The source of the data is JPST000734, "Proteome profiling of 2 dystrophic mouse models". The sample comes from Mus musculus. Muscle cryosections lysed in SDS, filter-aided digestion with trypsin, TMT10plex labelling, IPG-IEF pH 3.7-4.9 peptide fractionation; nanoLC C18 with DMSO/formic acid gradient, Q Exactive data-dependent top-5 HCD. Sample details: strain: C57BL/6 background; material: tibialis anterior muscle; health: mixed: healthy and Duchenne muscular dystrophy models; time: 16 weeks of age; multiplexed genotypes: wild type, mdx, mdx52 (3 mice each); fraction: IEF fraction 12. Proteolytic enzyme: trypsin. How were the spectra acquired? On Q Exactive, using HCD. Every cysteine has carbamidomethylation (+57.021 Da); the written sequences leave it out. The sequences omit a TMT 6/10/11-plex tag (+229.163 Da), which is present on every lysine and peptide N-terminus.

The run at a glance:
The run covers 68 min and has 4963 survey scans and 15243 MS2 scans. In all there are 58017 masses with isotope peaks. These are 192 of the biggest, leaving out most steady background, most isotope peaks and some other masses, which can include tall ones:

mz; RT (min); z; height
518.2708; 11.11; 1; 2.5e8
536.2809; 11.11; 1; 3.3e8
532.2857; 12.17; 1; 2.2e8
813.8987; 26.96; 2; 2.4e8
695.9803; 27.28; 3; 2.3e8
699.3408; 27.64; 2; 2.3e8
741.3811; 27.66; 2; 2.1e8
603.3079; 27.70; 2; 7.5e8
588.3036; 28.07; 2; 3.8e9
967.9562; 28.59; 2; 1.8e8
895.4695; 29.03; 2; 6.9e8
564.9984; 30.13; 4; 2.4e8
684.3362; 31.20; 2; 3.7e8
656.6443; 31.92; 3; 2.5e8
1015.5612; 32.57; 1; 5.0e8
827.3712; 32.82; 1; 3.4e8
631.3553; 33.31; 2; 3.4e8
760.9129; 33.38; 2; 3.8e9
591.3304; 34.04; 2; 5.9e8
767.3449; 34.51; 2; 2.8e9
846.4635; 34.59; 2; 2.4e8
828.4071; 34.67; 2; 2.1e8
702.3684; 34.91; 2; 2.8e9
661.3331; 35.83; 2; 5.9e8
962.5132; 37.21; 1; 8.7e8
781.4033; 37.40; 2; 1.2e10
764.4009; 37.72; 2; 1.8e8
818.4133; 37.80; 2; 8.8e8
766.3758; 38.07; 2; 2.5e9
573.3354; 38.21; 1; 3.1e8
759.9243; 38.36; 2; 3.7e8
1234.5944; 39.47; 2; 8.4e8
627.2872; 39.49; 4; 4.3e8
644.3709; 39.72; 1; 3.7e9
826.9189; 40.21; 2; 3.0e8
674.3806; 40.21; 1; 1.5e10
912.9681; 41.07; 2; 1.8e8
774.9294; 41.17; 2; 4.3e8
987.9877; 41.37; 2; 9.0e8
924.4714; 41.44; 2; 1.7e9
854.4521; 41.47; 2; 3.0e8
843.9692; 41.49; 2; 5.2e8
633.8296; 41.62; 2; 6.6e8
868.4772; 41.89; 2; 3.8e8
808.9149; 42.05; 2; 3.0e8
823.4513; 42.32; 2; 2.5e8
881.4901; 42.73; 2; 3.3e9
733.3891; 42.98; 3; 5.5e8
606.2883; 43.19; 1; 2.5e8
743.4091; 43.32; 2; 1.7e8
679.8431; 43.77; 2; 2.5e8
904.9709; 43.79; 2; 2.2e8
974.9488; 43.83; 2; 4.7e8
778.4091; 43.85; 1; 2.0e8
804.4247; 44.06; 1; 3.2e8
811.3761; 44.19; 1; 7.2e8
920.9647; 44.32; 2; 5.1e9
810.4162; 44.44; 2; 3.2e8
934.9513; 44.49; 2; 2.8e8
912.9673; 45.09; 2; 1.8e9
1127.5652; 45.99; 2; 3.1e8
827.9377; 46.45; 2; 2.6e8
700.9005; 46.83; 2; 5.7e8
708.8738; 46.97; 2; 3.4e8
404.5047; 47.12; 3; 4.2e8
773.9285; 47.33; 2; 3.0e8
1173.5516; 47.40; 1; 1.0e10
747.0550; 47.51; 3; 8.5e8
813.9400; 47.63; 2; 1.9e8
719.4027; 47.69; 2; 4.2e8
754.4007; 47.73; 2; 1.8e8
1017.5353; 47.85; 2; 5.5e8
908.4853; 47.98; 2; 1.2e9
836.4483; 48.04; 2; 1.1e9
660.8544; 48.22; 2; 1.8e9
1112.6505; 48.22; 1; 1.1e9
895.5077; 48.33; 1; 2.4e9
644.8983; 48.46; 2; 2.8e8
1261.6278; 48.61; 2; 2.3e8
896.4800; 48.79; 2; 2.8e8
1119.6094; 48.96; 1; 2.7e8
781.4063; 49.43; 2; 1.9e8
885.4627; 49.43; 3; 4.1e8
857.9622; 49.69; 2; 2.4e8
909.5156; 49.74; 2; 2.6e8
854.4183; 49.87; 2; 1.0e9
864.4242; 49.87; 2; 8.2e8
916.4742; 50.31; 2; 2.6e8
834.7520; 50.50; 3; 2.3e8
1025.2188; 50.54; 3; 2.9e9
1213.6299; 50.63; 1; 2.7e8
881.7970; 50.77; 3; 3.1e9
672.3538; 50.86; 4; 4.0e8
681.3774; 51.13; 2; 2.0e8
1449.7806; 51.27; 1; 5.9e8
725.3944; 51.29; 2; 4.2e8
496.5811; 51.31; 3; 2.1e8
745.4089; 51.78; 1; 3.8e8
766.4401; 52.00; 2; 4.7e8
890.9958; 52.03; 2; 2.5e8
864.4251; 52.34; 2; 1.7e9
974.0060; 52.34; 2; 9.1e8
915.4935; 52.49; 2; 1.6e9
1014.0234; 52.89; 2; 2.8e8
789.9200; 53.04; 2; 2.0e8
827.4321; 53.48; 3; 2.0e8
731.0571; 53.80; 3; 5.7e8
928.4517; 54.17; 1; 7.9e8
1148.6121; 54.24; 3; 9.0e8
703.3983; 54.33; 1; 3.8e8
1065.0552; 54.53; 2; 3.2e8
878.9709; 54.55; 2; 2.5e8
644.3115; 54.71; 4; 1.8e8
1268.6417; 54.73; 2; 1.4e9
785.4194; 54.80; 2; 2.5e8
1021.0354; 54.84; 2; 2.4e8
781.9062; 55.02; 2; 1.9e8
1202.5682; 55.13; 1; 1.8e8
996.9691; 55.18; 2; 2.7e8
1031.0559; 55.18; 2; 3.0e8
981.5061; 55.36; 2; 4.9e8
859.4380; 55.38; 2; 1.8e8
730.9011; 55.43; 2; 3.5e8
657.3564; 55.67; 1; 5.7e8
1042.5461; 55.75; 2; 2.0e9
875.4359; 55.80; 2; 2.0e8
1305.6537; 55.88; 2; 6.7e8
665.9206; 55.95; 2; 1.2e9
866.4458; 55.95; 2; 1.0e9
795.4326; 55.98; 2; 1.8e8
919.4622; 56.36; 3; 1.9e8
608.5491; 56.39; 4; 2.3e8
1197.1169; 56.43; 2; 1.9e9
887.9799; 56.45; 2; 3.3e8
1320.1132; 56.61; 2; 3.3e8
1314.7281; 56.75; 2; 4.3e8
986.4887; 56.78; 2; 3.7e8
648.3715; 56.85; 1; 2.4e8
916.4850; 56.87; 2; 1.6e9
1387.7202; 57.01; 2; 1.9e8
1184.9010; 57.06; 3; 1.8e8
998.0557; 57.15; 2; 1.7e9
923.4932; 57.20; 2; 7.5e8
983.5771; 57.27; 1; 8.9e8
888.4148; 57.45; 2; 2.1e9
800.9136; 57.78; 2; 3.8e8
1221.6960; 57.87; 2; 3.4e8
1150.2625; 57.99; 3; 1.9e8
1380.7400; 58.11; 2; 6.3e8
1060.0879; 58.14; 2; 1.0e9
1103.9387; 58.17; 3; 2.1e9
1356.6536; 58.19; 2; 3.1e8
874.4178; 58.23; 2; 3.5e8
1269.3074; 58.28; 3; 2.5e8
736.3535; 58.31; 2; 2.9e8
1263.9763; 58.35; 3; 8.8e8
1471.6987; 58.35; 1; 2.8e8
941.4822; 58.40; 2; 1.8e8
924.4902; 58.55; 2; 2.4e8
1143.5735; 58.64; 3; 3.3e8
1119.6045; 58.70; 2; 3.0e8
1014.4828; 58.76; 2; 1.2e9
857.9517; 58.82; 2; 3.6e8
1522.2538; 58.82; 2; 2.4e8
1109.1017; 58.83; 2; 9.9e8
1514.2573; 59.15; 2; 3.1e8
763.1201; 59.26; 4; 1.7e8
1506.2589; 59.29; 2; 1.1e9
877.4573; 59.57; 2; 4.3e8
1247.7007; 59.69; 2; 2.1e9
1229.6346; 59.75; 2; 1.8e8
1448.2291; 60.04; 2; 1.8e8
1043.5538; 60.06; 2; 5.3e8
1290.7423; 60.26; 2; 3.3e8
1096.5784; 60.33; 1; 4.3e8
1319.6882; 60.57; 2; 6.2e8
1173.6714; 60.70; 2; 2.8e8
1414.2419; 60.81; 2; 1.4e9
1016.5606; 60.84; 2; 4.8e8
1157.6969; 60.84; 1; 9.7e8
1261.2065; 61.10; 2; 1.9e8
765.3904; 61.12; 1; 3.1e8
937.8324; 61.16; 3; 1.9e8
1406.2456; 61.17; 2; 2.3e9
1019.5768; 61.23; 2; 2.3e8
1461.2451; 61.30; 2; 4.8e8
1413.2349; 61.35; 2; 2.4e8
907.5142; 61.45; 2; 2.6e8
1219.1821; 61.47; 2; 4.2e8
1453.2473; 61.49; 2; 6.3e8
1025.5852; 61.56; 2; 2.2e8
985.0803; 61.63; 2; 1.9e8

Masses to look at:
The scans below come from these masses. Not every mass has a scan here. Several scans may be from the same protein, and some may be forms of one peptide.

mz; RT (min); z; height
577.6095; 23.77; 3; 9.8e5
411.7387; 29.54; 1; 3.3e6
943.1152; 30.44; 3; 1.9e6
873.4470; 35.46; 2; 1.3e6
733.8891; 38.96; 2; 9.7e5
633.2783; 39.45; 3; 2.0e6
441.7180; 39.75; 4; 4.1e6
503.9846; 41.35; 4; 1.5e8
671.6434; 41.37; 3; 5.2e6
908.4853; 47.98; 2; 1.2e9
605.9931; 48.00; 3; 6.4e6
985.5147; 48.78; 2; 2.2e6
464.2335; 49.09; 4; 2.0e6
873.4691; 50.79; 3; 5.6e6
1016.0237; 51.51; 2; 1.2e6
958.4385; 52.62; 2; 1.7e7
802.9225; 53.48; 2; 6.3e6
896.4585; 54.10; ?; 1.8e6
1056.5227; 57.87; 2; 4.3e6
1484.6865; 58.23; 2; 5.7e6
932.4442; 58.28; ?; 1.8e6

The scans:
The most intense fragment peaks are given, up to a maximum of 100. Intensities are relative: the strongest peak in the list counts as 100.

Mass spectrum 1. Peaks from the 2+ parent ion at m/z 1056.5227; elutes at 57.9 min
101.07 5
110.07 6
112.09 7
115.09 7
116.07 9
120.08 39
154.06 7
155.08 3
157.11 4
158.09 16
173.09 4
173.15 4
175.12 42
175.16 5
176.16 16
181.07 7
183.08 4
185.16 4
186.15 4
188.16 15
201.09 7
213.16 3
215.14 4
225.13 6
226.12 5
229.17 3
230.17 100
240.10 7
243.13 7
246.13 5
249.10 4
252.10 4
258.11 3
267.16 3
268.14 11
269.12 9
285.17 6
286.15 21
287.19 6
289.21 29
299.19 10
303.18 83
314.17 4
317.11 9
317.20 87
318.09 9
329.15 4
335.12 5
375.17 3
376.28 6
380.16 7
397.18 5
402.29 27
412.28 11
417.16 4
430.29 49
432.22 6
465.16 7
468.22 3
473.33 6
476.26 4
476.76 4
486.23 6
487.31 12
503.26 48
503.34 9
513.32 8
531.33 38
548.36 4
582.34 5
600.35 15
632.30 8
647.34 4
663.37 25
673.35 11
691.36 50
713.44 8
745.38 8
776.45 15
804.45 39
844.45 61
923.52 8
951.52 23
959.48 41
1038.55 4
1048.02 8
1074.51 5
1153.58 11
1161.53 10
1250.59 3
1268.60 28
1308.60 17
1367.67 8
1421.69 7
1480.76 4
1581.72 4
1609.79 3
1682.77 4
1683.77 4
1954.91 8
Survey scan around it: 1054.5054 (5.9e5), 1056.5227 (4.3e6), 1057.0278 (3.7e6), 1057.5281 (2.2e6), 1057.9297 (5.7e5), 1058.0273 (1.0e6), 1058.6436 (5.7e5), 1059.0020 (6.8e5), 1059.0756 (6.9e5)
Fragment annotation:
175.12	y1
303.18	y2
432.22	y3
503.26	y4
632.30	y5
745.38	y6
844.45	y7
959.48	y8
1074.51	y9
1161.53	y10
1308.60	y11
1421.69	y12
1581.72	y13
1682.77	y14
317.20	b1
430.29	b2
531.33	b3
691.36	b4
804.45	b5
951.52	b6
1038.55	b7
1153.58	b8
1268.60	b9
1367.67	b10
1480.76	b11
1609.79	b12
157.11	y1-H2O
158.09	y1-NH3
285.17	y2-H2O
286.15	y2-NH3
486.23	y4-NH3
412.28	b2-H2O
513.32	b3-H2O
673.35	b4-H2O
1250.59	b9-H2O
289.21	a1
402.29	a2
503.34	a3
663.37	a4
776.45	a5
923.52	a6
1048.02	precursor-NH3(2+)
173.09	int. EA-CO
183.08	int. EA-H2O
185.16	int. VL-CO
201.09	int. EA
213.16	int. VL
215.14	int. LT
240.10	int. EQ-H2O
243.13	int. LE
258.11	int. EQ
314.17	int. LEA
318.09	int. SDD
329.15	int. AEQ
375.17	int. LTC
417.16	int. SDDV
465.16	int. FSDD
101.07	imm. Q
112.09	imm. R-NH3
120.08	imm. F
230.17	cleaved tag
1683.77	y14 M+1
Candidate: SLTCLFSDDVLEAEQR (0.99)
Protein: Myomesin-3 (Myom3, A2ABU4)

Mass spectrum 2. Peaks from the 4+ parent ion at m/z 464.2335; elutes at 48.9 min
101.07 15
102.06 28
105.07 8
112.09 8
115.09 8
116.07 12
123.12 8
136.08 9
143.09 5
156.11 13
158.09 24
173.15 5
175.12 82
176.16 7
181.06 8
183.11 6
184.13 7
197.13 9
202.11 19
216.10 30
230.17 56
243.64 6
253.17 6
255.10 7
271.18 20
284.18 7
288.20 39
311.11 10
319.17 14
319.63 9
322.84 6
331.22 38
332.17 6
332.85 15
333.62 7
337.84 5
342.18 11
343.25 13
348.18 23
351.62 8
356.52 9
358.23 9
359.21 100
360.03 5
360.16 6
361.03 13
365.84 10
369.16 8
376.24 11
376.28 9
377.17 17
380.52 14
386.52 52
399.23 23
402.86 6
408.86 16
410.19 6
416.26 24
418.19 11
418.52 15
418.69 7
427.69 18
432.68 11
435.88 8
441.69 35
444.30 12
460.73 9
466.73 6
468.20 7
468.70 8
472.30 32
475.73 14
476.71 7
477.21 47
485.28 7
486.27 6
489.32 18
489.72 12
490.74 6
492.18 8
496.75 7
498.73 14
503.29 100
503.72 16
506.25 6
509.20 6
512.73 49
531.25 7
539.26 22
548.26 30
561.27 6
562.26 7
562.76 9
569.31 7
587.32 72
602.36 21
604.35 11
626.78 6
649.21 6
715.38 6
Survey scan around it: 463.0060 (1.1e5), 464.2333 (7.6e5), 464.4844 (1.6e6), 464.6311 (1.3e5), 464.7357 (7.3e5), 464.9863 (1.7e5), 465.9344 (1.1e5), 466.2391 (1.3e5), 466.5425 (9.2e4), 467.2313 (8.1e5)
Fragment annotation: no ion series assigned
Candidate: no peptide assigned

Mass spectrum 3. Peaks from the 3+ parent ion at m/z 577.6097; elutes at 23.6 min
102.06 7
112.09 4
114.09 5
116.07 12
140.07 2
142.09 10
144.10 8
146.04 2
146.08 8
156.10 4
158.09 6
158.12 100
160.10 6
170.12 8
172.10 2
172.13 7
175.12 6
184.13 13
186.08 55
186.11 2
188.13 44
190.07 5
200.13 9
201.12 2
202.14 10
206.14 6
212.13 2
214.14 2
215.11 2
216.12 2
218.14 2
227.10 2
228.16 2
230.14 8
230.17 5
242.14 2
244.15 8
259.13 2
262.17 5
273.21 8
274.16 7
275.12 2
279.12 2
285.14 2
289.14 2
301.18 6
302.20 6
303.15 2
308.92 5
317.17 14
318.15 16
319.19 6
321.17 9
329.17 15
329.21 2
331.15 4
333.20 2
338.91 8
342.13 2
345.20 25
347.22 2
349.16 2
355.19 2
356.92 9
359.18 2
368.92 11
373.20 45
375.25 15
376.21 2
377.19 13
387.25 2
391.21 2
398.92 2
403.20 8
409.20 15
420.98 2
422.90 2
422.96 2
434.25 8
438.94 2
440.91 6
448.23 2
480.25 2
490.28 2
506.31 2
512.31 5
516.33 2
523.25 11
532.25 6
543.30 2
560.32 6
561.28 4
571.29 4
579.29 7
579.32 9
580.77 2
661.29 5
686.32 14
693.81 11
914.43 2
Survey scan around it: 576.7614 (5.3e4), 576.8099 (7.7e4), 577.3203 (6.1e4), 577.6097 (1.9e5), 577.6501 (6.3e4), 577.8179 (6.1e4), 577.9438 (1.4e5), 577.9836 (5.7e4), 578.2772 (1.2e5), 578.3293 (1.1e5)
Fragment annotation:
175.12	y1
403.20	y4
532.25	y5
661.29	y6
331.15	y6(2+)
409.20	y7(2+)
523.25	y9(2+)
580.77	y10(2+)
693.81	y12(2+)
345.20	b1
571.29	b3
686.32	b4
914.43	b6
158.09	y1-NH3
215.11	y2-NH3
543.30	a3
102.06	imm. E
112.09	imm. R-NH3
230.17	cleaved tag
Candidate: DPEDLDREEGNGR (0.99)
Protein: Nexilin (Nexn, Q7TPW1)

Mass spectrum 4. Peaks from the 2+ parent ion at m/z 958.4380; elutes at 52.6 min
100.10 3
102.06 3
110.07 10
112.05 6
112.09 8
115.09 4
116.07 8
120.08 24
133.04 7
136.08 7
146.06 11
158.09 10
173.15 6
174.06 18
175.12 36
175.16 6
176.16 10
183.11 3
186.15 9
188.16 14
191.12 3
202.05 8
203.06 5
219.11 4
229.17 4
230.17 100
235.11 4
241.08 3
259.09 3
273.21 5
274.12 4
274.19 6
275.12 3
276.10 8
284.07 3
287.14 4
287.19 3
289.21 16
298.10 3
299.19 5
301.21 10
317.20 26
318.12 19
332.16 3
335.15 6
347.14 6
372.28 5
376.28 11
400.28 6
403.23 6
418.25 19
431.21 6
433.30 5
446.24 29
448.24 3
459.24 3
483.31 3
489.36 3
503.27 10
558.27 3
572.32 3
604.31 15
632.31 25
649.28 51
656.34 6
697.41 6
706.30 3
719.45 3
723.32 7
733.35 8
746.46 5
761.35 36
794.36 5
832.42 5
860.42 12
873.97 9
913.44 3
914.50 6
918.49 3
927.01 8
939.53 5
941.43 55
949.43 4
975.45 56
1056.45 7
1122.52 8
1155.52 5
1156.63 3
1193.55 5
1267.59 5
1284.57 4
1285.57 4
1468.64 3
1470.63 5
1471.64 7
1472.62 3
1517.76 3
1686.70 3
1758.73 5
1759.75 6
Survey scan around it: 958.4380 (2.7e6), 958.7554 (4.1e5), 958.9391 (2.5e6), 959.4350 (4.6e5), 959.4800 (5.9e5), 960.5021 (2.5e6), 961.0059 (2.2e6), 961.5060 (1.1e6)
Fragment annotation:
175.12	y1
335.15	y2
448.24	y3
723.32	y5
794.36	y6
941.43	y7
1056.45	y8
1155.52	y9
1284.57	y10
1470.63	y12
317.20	b1
446.24	b2
503.27	b3
632.31	b4
761.35	b5
860.42	b6
975.45	b7
1122.52	b8
1193.55	b9
1468.64	b11
158.09	y1-NH3
318.12	y2-NH3
431.21	y3-NH3
649.28	y4-NH3
706.30	y5-NH3
289.21	a1
418.25	a2
604.31	a4
733.35	a5
832.42	a6
949.43	precursor-H2O(2+)
191.12	int. FA-CO
219.11	int. FA
241.08	int. EE-H2O
259.09	int. EE
274.12	int. LC
276.10	int. GW[Dioxidation]
332.16	int. W[Dioxidation]L
347.14	int. AGW[Dioxidation]
102.06	imm. E
112.09	imm. R-NH3
120.08	imm. F
133.04	imm. C(cam)
230.17	cleaved tag
1285.57	y10 M+1
1471.64	y12 M+1
Candidate: SEGEEVDFAGW[Dioxidation]LCR (0.90)
Protein: Dual specificity mitogen-activated protein kinase kinase 2 (Map2k2, Q63932)

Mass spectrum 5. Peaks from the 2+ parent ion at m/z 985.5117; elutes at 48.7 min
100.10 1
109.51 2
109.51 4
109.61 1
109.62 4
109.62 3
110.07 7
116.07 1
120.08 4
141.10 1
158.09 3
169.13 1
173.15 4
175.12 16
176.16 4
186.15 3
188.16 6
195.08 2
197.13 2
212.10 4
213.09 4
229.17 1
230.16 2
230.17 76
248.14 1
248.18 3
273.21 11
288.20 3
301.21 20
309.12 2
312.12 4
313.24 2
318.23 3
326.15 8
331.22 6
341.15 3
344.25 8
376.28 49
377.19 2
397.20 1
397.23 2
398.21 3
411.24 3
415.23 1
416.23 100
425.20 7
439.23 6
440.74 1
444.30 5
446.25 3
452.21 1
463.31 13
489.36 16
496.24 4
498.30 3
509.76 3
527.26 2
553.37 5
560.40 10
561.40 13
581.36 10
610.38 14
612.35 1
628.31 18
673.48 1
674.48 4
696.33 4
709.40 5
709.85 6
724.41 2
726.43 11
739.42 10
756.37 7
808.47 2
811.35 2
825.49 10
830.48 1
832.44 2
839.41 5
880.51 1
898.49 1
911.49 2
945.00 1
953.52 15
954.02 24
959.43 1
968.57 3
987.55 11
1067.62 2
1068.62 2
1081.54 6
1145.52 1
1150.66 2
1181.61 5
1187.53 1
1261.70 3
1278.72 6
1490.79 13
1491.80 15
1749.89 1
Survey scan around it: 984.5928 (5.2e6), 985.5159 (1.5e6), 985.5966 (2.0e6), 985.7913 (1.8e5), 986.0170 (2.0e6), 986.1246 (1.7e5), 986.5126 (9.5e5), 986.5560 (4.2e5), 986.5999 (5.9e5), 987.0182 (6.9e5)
Fragment annotation:
175.12	y1
288.20	y2
726.43	y6
825.49	y7
1067.62	y9
301.21	b1
416.23	b2
628.31	b4
756.37	b5
1145.52	b8
158.09	y1-NH3
498.30	y4-NH3
612.35	y5-NH3
709.40	y6-NH3
808.47	y7-NH3
1150.66	y10-CH4SO
1278.72	y11-CH4SO
1490.79	y13-CH4SO
839.41	b6-CH4SO
1081.54	b8-CH4SO
273.21	a1
953.52	precursor-CH4SO(2+)
326.15	int. PNN
341.15	int. PDQ
439.23	int. PNNI
230.17	cleaved tag
954.02	precursor-CH4SO(2+) M+1
1068.62	y9 M+1
1491.80	y13-CH4SO M+1
Candidate: ADPDQM[Oxidation]IEVPNNIIR (0.99)
Protein: Myeloid cell nuclear differentiation antigen-like protein (Mndal, D0QMC3)

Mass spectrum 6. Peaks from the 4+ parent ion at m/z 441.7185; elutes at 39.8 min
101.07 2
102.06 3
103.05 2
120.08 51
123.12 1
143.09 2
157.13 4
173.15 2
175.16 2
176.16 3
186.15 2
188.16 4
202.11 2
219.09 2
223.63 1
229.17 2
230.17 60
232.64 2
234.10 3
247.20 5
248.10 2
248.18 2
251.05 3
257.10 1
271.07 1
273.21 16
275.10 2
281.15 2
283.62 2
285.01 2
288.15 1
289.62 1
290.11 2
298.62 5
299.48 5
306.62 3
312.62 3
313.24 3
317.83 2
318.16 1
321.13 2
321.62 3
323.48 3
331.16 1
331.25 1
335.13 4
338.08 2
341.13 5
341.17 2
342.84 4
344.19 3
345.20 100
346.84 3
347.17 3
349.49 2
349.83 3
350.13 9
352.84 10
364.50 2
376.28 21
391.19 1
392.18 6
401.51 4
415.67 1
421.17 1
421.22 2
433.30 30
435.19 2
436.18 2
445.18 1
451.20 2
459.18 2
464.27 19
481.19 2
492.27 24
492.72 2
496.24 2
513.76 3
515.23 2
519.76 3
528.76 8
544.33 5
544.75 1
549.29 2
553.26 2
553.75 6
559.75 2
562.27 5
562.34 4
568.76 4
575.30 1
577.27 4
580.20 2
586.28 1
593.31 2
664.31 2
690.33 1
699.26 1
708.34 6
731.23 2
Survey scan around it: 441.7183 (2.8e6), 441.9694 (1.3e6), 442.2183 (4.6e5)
Fragment annotation:
376.28	y1
433.30	y2
421.22	y5(2+)
528.76	y7(2+)
586.28	y8(2+)
345.20	b1
492.27	b2
593.31	b3
708.34	b4
519.76	y7-H2O(2+)
577.27	y8-H2O(2+)
575.30	b3-H2O
690.33	b4-H2O
464.27	a2
101.07	imm. Q
120.08	imm. F
230.17	cleaved tag
Candidate: DFTDSQLQEGK and a calcium ion in place of two protons (+37.947 Da), position not fixed by the fragments (0.90)
Protein: Transgelin (Tagln, P37804)

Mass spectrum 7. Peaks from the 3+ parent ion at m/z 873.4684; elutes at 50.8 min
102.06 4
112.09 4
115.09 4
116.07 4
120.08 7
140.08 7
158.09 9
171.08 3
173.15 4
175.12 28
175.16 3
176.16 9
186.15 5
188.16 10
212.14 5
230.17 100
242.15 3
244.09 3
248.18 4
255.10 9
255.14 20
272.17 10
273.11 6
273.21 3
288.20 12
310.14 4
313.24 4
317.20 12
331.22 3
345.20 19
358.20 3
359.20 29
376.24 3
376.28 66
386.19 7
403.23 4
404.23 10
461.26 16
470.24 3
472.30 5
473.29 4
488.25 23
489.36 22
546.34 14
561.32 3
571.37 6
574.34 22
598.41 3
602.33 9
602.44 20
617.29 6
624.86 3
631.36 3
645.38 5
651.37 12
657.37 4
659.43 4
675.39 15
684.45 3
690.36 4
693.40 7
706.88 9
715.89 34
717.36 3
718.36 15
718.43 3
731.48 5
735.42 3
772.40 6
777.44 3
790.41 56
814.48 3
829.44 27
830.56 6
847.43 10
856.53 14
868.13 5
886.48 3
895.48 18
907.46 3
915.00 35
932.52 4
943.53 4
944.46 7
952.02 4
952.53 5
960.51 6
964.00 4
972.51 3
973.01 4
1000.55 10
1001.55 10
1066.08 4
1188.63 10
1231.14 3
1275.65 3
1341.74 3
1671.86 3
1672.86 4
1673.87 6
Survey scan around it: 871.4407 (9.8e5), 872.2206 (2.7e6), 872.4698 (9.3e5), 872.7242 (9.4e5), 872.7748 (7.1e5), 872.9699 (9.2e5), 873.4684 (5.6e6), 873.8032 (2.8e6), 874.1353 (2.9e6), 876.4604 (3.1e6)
Fragment annotation:
175.12	y1
272.17	y2
359.20	y3
488.25	y4
617.29	y5
829.44	y7
944.46	y8
651.37	y9(2+)
715.89	y10(2+)
886.48	y13(2+)
915.00	y14(2+)
972.51	y15(2+)
317.20	b1
404.23	b2
461.26	b3
574.34	b4
675.39	b5
790.41	b6
847.43	b7
960.51	b8
1188.63	b10
895.48	b13(2+)
952.02	b14(2+)
1001.55	b15(2+)
1066.08	b16(2+)
158.09	y1-NH3
255.14	y2-NH3
470.24	y4-H2O
706.88	y10-H2O(2+)
964.00	y15-NH3(2+)
657.37	b5-H2O
772.40	b6-H2O
376.24	a2
546.34	a4
932.52	a8
473.29	int. KD
602.33	int. DEK
717.36	int. DEKD
102.06	imm. E
112.09	imm. R-NH3
230.17	cleaved tag
952.53	b14(2+) M+1
973.01	y15(2+) M+1
Candidate: SSGLTN[Deamidated]GILDEKDIVEESPR (0.99)
Protein: Guanine nucleotide-binding protein-like 3 (Gnl3, Q8CI11)

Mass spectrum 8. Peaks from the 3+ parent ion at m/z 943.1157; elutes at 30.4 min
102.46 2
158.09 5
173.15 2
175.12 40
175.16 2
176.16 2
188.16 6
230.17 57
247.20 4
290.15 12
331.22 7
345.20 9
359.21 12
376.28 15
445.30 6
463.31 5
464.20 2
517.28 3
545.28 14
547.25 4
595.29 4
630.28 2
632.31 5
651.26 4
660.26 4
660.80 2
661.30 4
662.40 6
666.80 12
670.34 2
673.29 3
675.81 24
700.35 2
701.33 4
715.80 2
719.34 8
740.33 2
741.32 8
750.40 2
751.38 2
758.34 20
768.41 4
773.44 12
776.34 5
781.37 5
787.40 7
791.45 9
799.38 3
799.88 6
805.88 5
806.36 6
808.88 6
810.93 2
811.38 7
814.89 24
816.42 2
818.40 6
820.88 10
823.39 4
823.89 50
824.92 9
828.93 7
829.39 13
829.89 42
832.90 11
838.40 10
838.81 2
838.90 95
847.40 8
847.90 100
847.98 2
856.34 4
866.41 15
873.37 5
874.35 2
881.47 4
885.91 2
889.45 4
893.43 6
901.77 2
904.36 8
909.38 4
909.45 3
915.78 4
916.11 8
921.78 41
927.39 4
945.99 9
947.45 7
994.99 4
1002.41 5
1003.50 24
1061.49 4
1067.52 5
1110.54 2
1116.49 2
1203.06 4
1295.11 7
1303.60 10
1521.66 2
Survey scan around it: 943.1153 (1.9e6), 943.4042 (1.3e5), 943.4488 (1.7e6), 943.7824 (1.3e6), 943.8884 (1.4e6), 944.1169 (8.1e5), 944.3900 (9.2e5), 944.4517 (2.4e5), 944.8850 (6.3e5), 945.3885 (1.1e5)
Fragment annotation:
175.12	y1
290.15	y2
547.25	y4
359.21	b1
545.28	b3
632.31	b4
719.34	b5
818.40	b6
947.45	b7
1061.49	b8
824.92	b11(2+)
881.47	b12(2+)
945.99	b13(2+)
1003.50	b14(2+)
1067.52	b15(2+)
158.09	y1-NH3
630.28	y5-CH4SO
758.34	y6-CH4SO
873.37	y7-CH4SO
1002.41	y8-CH4SO
701.33	b5-H2O
994.99	b14-NH3(2+)
331.22	a1
517.28	a3
921.78	precursor-CH4SO(3+)
230.17	cleaved tag
Candidate: EGESSVENETKLEDQM[Oxidation]QEDR (0.99)
Protein: Caveolae-associated protein 2 (Cavin2, Q63918)

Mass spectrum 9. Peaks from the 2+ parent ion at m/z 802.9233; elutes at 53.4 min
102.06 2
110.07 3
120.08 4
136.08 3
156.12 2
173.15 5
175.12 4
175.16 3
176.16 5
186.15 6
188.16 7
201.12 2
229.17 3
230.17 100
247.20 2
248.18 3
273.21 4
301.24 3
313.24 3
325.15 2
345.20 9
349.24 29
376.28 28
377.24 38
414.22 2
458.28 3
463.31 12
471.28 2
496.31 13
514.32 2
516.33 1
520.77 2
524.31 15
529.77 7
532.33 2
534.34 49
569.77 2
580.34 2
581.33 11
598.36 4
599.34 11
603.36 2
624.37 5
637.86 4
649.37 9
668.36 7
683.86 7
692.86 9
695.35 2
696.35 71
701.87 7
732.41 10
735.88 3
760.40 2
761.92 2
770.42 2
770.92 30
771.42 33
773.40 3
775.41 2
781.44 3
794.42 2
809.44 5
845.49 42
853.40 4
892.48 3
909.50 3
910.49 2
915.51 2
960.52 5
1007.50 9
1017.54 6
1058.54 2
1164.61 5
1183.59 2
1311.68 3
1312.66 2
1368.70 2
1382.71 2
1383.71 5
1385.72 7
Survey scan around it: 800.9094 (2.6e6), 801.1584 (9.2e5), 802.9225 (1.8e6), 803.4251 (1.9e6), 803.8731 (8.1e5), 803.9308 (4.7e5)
Fragment annotation:
376.28	y1
463.31	y2
534.34	y3
649.37	y4
909.50	y6
377.24	b1
524.31	b2
581.33	b3
696.35	b4
809.44	b5
516.33	y3-H2O
732.41	y5-CH4SO
845.49	y6-CH4SO
960.52	y7-CH4SO
1017.54	y8-CH4SO
1164.61	y9-CH4SO
892.48	b6-CH4SO
1007.50	b7-CH4SO
349.24	a1
496.31	a2
668.36	a4
781.44	a5
770.92	precursor-CH4SO(2+)
794.42	precursor-NH3(2+)
120.08	imm. F
230.17	cleaved tag
771.42	precursor-CH4SO(2+) M+1
Candidate: FFGN[Deamidated]LM[Oxidation]DASK (0.99)
Protein: Phosphoglucomutase-1 (Pgm1, Q9D0F9)

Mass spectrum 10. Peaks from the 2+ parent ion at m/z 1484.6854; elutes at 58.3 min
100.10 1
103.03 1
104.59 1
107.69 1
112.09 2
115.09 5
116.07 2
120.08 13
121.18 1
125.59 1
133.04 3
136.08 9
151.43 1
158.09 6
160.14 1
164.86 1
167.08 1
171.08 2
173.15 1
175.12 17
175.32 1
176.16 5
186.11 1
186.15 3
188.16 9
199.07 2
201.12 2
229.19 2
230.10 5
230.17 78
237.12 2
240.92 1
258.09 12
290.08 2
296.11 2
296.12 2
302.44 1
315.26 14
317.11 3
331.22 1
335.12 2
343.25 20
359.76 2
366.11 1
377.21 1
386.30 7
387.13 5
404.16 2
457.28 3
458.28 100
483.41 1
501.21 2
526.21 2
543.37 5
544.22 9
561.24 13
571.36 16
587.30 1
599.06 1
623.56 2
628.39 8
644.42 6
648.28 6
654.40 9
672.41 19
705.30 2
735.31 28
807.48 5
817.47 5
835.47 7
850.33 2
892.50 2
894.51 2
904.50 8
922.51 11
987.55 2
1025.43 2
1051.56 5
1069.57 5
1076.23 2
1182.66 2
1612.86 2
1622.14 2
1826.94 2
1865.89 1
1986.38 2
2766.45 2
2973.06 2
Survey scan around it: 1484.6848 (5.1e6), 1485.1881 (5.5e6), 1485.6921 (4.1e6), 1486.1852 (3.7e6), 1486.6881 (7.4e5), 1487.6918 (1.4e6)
Fragment annotation:
175.12	y1
561.24	y4
648.28	y5
735.31	y6
850.33	y7
343.25	b1
458.28	b2
571.36	b3
672.41	b4
835.47	b5
922.51	b6
1069.57	b7
1182.66	b8
158.09	y1-NH3
544.22	y4-NH3
654.40	b4-H2O
817.47	b5-H2O
904.50	b6-H2O
1051.56	b7-H2O
315.26	a1
543.37	a3
644.42	a4
807.48	a5
894.51	a6
230.10	int. PC-CO
258.09	int. PC
290.08	int. CE
387.13	int. PCE
112.09	imm. R-NH3
120.08	imm. F
133.04	imm. C(cam)
136.08	imm. Y
230.17	cleaved tag
Candidate: LDLTYSFLGSQGVGQCYDSSPCER (0.99)
Protein: Basement membrane-specific heparan sulfate proteoglycan core protein (Hspg2, Q05793)

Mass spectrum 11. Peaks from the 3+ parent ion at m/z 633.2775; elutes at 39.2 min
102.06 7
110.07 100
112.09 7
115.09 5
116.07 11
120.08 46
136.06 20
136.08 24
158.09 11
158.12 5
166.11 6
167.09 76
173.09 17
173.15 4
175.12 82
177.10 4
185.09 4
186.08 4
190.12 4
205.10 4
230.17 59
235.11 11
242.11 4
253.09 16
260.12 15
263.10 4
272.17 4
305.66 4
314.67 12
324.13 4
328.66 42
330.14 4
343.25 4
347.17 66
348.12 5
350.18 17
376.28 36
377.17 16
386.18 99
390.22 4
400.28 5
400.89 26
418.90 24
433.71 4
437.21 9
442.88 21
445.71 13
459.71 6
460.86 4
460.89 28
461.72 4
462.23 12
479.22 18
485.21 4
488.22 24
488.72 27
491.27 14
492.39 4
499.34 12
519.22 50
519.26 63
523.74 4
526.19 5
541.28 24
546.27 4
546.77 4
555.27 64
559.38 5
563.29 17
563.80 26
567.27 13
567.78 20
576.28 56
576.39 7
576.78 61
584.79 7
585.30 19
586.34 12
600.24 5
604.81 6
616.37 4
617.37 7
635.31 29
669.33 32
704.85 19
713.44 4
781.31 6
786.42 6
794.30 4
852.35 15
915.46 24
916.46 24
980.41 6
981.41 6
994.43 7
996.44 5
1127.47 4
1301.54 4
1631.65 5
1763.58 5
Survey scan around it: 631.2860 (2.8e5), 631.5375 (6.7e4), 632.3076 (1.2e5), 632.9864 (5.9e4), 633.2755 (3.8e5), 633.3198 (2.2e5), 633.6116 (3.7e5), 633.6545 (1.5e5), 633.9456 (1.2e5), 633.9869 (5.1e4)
Fragment annotation: no ion series assigned
Candidate: unknown

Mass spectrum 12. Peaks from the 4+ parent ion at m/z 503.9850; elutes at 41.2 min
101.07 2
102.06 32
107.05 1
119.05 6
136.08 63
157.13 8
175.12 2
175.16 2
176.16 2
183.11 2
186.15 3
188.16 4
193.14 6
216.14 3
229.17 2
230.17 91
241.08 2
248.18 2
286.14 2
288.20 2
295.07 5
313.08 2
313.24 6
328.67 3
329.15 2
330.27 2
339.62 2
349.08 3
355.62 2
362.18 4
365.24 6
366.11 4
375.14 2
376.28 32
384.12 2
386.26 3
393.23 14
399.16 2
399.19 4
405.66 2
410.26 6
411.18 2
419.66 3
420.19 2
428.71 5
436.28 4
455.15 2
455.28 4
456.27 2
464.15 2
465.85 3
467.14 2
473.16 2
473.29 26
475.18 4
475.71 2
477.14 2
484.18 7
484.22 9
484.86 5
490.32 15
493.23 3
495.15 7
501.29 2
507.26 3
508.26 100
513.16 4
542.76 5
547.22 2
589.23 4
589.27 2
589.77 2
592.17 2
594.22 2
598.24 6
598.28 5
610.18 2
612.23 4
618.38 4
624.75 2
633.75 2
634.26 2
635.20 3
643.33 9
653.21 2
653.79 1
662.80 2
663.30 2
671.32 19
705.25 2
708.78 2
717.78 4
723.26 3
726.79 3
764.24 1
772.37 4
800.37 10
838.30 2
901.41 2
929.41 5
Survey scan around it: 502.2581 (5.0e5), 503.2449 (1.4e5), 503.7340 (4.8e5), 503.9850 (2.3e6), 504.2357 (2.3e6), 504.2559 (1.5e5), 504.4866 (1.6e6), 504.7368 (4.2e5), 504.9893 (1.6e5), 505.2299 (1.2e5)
Fragment annotation:
376.28	y1
490.32	y2
618.38	y4
493.23	y7(2+)
542.76	y8(2+)
393.23	b1
508.26	b2
671.32	b3
800.37	b4
929.41	b5
473.29	y2-NH3
484.22	y7-H2O(2+)
598.28	y9-H2O(2+)
662.80	y10-H2O(2+)
663.30	y10-NH3(2+)
365.24	a1
643.33	a3
772.37	a4
901.41	a5
467.14	int. EVE[Cation:Ca]A
102.06	imm. E
136.08	imm. Y
230.17	cleaved tag
Candidate: YDYEEVEAEGANK plus a calcium ion in place of two protons (+37.947 Da), site not determined (0.90)
Protein: Phosphoglucomutase-1 (Pgm1, Q9D0F9)

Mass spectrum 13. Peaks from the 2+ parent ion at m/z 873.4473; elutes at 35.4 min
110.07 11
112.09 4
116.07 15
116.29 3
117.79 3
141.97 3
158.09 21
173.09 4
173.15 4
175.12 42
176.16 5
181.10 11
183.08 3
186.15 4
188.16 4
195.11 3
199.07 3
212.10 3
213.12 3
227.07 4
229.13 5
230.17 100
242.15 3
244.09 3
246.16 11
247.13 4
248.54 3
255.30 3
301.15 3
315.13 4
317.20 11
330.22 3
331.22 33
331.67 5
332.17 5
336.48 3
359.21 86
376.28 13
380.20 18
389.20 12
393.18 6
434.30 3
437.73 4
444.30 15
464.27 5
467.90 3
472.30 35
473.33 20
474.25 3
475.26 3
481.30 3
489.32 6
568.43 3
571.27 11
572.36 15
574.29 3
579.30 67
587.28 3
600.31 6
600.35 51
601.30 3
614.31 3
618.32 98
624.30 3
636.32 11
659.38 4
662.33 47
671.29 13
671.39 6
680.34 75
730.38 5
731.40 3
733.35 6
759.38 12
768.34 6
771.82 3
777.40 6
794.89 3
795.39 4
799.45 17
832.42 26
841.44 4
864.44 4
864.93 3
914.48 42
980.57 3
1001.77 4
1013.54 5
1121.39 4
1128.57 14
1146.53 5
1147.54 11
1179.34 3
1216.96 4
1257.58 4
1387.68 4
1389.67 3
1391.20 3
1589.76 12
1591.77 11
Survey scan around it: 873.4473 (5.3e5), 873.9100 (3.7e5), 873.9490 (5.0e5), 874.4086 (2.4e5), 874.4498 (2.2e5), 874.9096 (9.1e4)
Fragment annotation:
175.12	y1
246.16	y2
475.26	y5
618.32	y6
733.35	y7
832.42	y8
1146.53	y11
1387.68	y13
359.21	b1
472.30	b2
600.35	b3
671.39	b4
799.45	b5
914.48	b6
1013.54	b7
1128.57	b8
158.09	y1-NH3
229.13	y2-NH3
600.31	y6-H2O
1257.58	y12-NH3
331.22	a1
444.30	a2
572.36	a3
864.44	precursor-H2O(2+)
864.93	precursor-NH3(2+)
173.09	int. AT
242.15	int. LQ
244.09	int. QD
301.15	int. GATA
315.13	int. AQD
112.09	imm. R-NH3
230.17	cleaved tag
Candidate: ELQAQDVDE[Methyl]GATAR (0.90)
Protein: Obscurin (Obscn, A2AAJ9)

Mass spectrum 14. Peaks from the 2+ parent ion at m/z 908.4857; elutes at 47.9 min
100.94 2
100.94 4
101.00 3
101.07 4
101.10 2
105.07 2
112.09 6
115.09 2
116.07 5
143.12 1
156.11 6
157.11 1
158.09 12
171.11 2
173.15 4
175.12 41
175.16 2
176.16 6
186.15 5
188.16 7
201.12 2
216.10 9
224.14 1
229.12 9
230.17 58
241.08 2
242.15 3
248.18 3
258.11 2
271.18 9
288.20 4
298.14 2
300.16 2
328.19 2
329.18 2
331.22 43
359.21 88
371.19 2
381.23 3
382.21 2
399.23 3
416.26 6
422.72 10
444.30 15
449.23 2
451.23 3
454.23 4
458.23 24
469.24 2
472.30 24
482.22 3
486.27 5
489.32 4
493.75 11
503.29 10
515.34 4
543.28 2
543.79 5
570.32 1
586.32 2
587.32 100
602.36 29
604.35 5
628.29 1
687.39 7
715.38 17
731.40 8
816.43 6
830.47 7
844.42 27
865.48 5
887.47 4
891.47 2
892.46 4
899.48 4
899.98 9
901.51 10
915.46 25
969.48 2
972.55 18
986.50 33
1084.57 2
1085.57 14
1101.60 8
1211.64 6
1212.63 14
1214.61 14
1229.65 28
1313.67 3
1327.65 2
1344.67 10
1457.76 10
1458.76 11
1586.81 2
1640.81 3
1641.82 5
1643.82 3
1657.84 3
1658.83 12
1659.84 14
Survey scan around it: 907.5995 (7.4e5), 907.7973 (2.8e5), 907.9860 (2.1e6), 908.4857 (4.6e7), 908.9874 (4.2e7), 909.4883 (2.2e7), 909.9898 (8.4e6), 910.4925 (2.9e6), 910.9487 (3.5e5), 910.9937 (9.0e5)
Fragment annotation:
175.12	y1
288.20	y2
416.26	y3
503.29	y4
602.36	y5
731.40	y6
830.47	y7
901.51	y8
972.55	y9
1101.60	y10
1229.65	y11
1344.67	y12
1457.76	y13
359.21	b1
472.30	b2
587.32	b3
715.38	b4
844.42	b5
915.46	b6
986.50	b7
1085.57	b8
1214.61	b9
1313.67	b10
157.11	y1-H2O
158.09	y1-NH3
271.18	y2-NH3
399.23	y3-NH3
486.27	y4-NH3
1211.64	y11-H2O
1212.63	y11-NH3
1327.65	y12-NH3
331.22	a1
444.30	a2
687.39	a4
816.43	a5
887.47	a6
899.48	precursor-H2O(2+)
899.98	precursor-NH3(2+)
143.12	int. AV-CO
171.11	int. AV
201.12	int. ID-CO
216.10	int. SQ
229.12	int. ID
242.15	int. QL
258.11	int. QE
300.16	int. AVE
328.19	int. VEV
329.18	int. SQL
371.19	int. EAAV
101.07	imm. Q
112.09	imm. R-NH3
230.17	cleaved tag
1458.76	y13 M+1
Candidate: EIDQEAAVEVSQLR (0.99)
Protein: Cytochrome b-c1 complex subunit Rieske, mitochondrial (Uqcrfs1, Q9CR68)

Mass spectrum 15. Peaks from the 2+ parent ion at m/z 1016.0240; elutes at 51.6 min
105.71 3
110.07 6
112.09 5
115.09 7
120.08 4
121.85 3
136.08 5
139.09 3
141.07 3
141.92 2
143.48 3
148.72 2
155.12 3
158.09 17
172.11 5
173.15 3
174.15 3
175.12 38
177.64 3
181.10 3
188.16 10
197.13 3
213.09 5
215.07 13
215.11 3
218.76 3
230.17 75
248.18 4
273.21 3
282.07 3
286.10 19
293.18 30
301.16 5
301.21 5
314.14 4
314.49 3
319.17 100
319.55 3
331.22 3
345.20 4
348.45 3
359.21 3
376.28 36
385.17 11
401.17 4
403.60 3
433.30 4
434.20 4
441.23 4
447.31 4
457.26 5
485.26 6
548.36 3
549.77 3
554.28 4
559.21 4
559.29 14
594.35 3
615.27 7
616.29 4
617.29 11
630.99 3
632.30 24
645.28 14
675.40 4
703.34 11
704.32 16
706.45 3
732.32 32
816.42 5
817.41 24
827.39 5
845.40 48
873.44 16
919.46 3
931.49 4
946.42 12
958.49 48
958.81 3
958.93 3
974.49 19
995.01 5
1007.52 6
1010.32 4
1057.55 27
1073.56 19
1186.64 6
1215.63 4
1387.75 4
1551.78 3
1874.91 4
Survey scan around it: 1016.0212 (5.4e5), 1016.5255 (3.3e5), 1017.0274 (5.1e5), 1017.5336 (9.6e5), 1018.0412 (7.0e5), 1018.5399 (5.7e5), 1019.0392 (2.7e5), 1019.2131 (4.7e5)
Fragment annotation:
175.12	y1
319.17	y3
434.20	y4
632.30	y6
703.34	y7
816.42	y8
873.44	y9
974.49	y10
1073.56	y11
1186.64	y12
345.20	b1
485.26	b3
645.28	b4
732.32	b5
845.40	b6
958.49	b7
1057.55	b8
1215.63	b10
158.09	y1-NH3
215.11	y2-NH3
301.16	y3-H2O
615.27	y6-NH3
827.39	b6-H2O
457.26	a3
617.29	a4
704.32	a5
817.41	a6
1007.52	precursor-NH3(2+)
141.07	int. GT[Dehydrated]
314.14	int. PTD
385.17	int. APTD
401.17	int. PTDS
112.09	imm. R-NH3
230.17	cleaved tag
Candidate: DGT[Dehydrated]CSLLVTGLAPTDSGR (0.45); D[Dehydrated]GTCSLLVTGLAPTDSGR (0.35)
Protein: Obscurin (Obscn, A2AAJ9)

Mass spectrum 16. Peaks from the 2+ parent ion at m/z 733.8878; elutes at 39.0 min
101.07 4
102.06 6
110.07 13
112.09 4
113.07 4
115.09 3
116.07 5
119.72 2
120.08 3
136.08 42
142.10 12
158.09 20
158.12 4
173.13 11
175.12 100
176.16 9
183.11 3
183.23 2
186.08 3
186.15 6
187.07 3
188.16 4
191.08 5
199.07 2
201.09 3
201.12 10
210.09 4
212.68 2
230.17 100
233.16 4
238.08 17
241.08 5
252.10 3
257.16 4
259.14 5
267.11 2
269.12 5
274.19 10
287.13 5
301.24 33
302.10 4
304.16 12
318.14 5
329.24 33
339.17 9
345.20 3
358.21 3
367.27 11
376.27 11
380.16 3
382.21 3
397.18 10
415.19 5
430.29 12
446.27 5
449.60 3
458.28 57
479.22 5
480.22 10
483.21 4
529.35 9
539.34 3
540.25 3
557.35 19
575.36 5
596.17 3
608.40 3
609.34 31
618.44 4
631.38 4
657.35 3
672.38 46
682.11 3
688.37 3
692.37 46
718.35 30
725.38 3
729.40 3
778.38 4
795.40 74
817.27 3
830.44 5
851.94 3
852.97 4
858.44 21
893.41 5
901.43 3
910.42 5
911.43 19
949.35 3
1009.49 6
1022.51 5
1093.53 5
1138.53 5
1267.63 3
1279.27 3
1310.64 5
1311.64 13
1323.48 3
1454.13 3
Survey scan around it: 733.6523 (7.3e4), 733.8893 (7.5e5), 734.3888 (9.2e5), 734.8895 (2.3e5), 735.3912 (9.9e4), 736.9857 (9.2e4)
Fragment annotation:
175.12	y1
274.19	y2
446.27	y4
609.34	y5
795.40	y7
910.42	y8
1009.49	y9
1138.53	y10
329.24	b1
458.28	b2
557.35	b3
672.38	b4
729.40	b5
858.44	b6
158.09	y1-NH3
257.16	y2-NH3
358.21	y3-NH3
539.34	b3-H2O
301.24	a1
430.29	a2
529.35	a3
830.44	a6
173.13	int. TV-CO
183.11	int. TV-H2O
187.07	int. GE
201.12	int. TV
302.10	int. N[Deamidated]GE
102.06	imm. E
112.09	imm. R-NH3
136.08	imm. Y
230.17	cleaved tag
Candidate: VEVN[Deamidated]GEYATVR (0.99)
Protein: Tubulin-specific chaperone E (Tbce, Q8CIV8)

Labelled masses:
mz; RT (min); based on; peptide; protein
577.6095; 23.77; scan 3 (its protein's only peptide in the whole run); DPEDLDREEGNGR; Nexn (rests on one peptide)
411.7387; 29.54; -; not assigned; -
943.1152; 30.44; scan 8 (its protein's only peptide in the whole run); EGESSVENETKLEDQM[Oxidation]QEDR; Cavin2 (rests on one peptide)
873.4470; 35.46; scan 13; ELQAQDVDE[Methyl]GATAR; Obscn
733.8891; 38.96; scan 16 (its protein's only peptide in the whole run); VEVN[Deamidated]GEYATVR; Tbce (rests on one peptide)
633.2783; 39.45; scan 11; not assigned; -
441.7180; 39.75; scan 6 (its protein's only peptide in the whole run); DFTDSQLQEGK plus a calcium ion in place of two protons (+37.947 Da), site not determined; Tagln (rests on one peptide)
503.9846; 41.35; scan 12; YDYEEVEAEGANK plus a calcium ion in place of two protons (+37.947 Da), site not determined; Pgm1
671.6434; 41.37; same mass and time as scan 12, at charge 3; YDYEEVEAEGANK with a calcium ion in place of two protons (+37.947 Da); the site is not settled; Pgm1
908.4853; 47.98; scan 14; EIDQEAAVEVSQLR; Uqcrfs1
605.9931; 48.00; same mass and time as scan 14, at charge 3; EIDQEAAVEVSQLR; Uqcrfs1
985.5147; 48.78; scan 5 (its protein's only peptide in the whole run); ADPDQM[Oxidation]IEVPNNIIR; Mndal (rests on one peptide)
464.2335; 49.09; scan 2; not assigned; -
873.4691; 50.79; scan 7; SSGLTN[Deamidated]GILDEKDIVEESPR; Gnl3
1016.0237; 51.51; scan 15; DGT[Dehydrated]CSLLVTGLAPTDSGR (site uncertain); Obscn
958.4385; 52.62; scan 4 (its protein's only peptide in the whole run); SEGEEVDFAGW[Dioxidation]LCR; Map2k2 (rests on one peptide)
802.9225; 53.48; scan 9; FFGN[Deamidated]LM[Oxidation]DASK; Pgm1
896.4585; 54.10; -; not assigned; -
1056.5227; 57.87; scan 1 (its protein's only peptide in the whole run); SLTCLFSDDVLEAEQR; Myom3 (rests on one peptide)
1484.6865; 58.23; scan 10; LDLTYSFLGSQGVGQCYDSSPCER; Hspg2
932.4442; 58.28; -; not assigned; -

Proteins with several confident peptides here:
- Scans 9 and 12: 2 peptides of Phosphoglucomutase-1 (Pgm1, Q9D0F9). These scans cover residues 361-370 and 428-440 of its 562 residues.
- Scans 13 and 15: 2 peptides of Obscurin (Obscn, A2AAJ9). These scans cover residues 4929-4942 and 5900-5917 of its 8886 residues.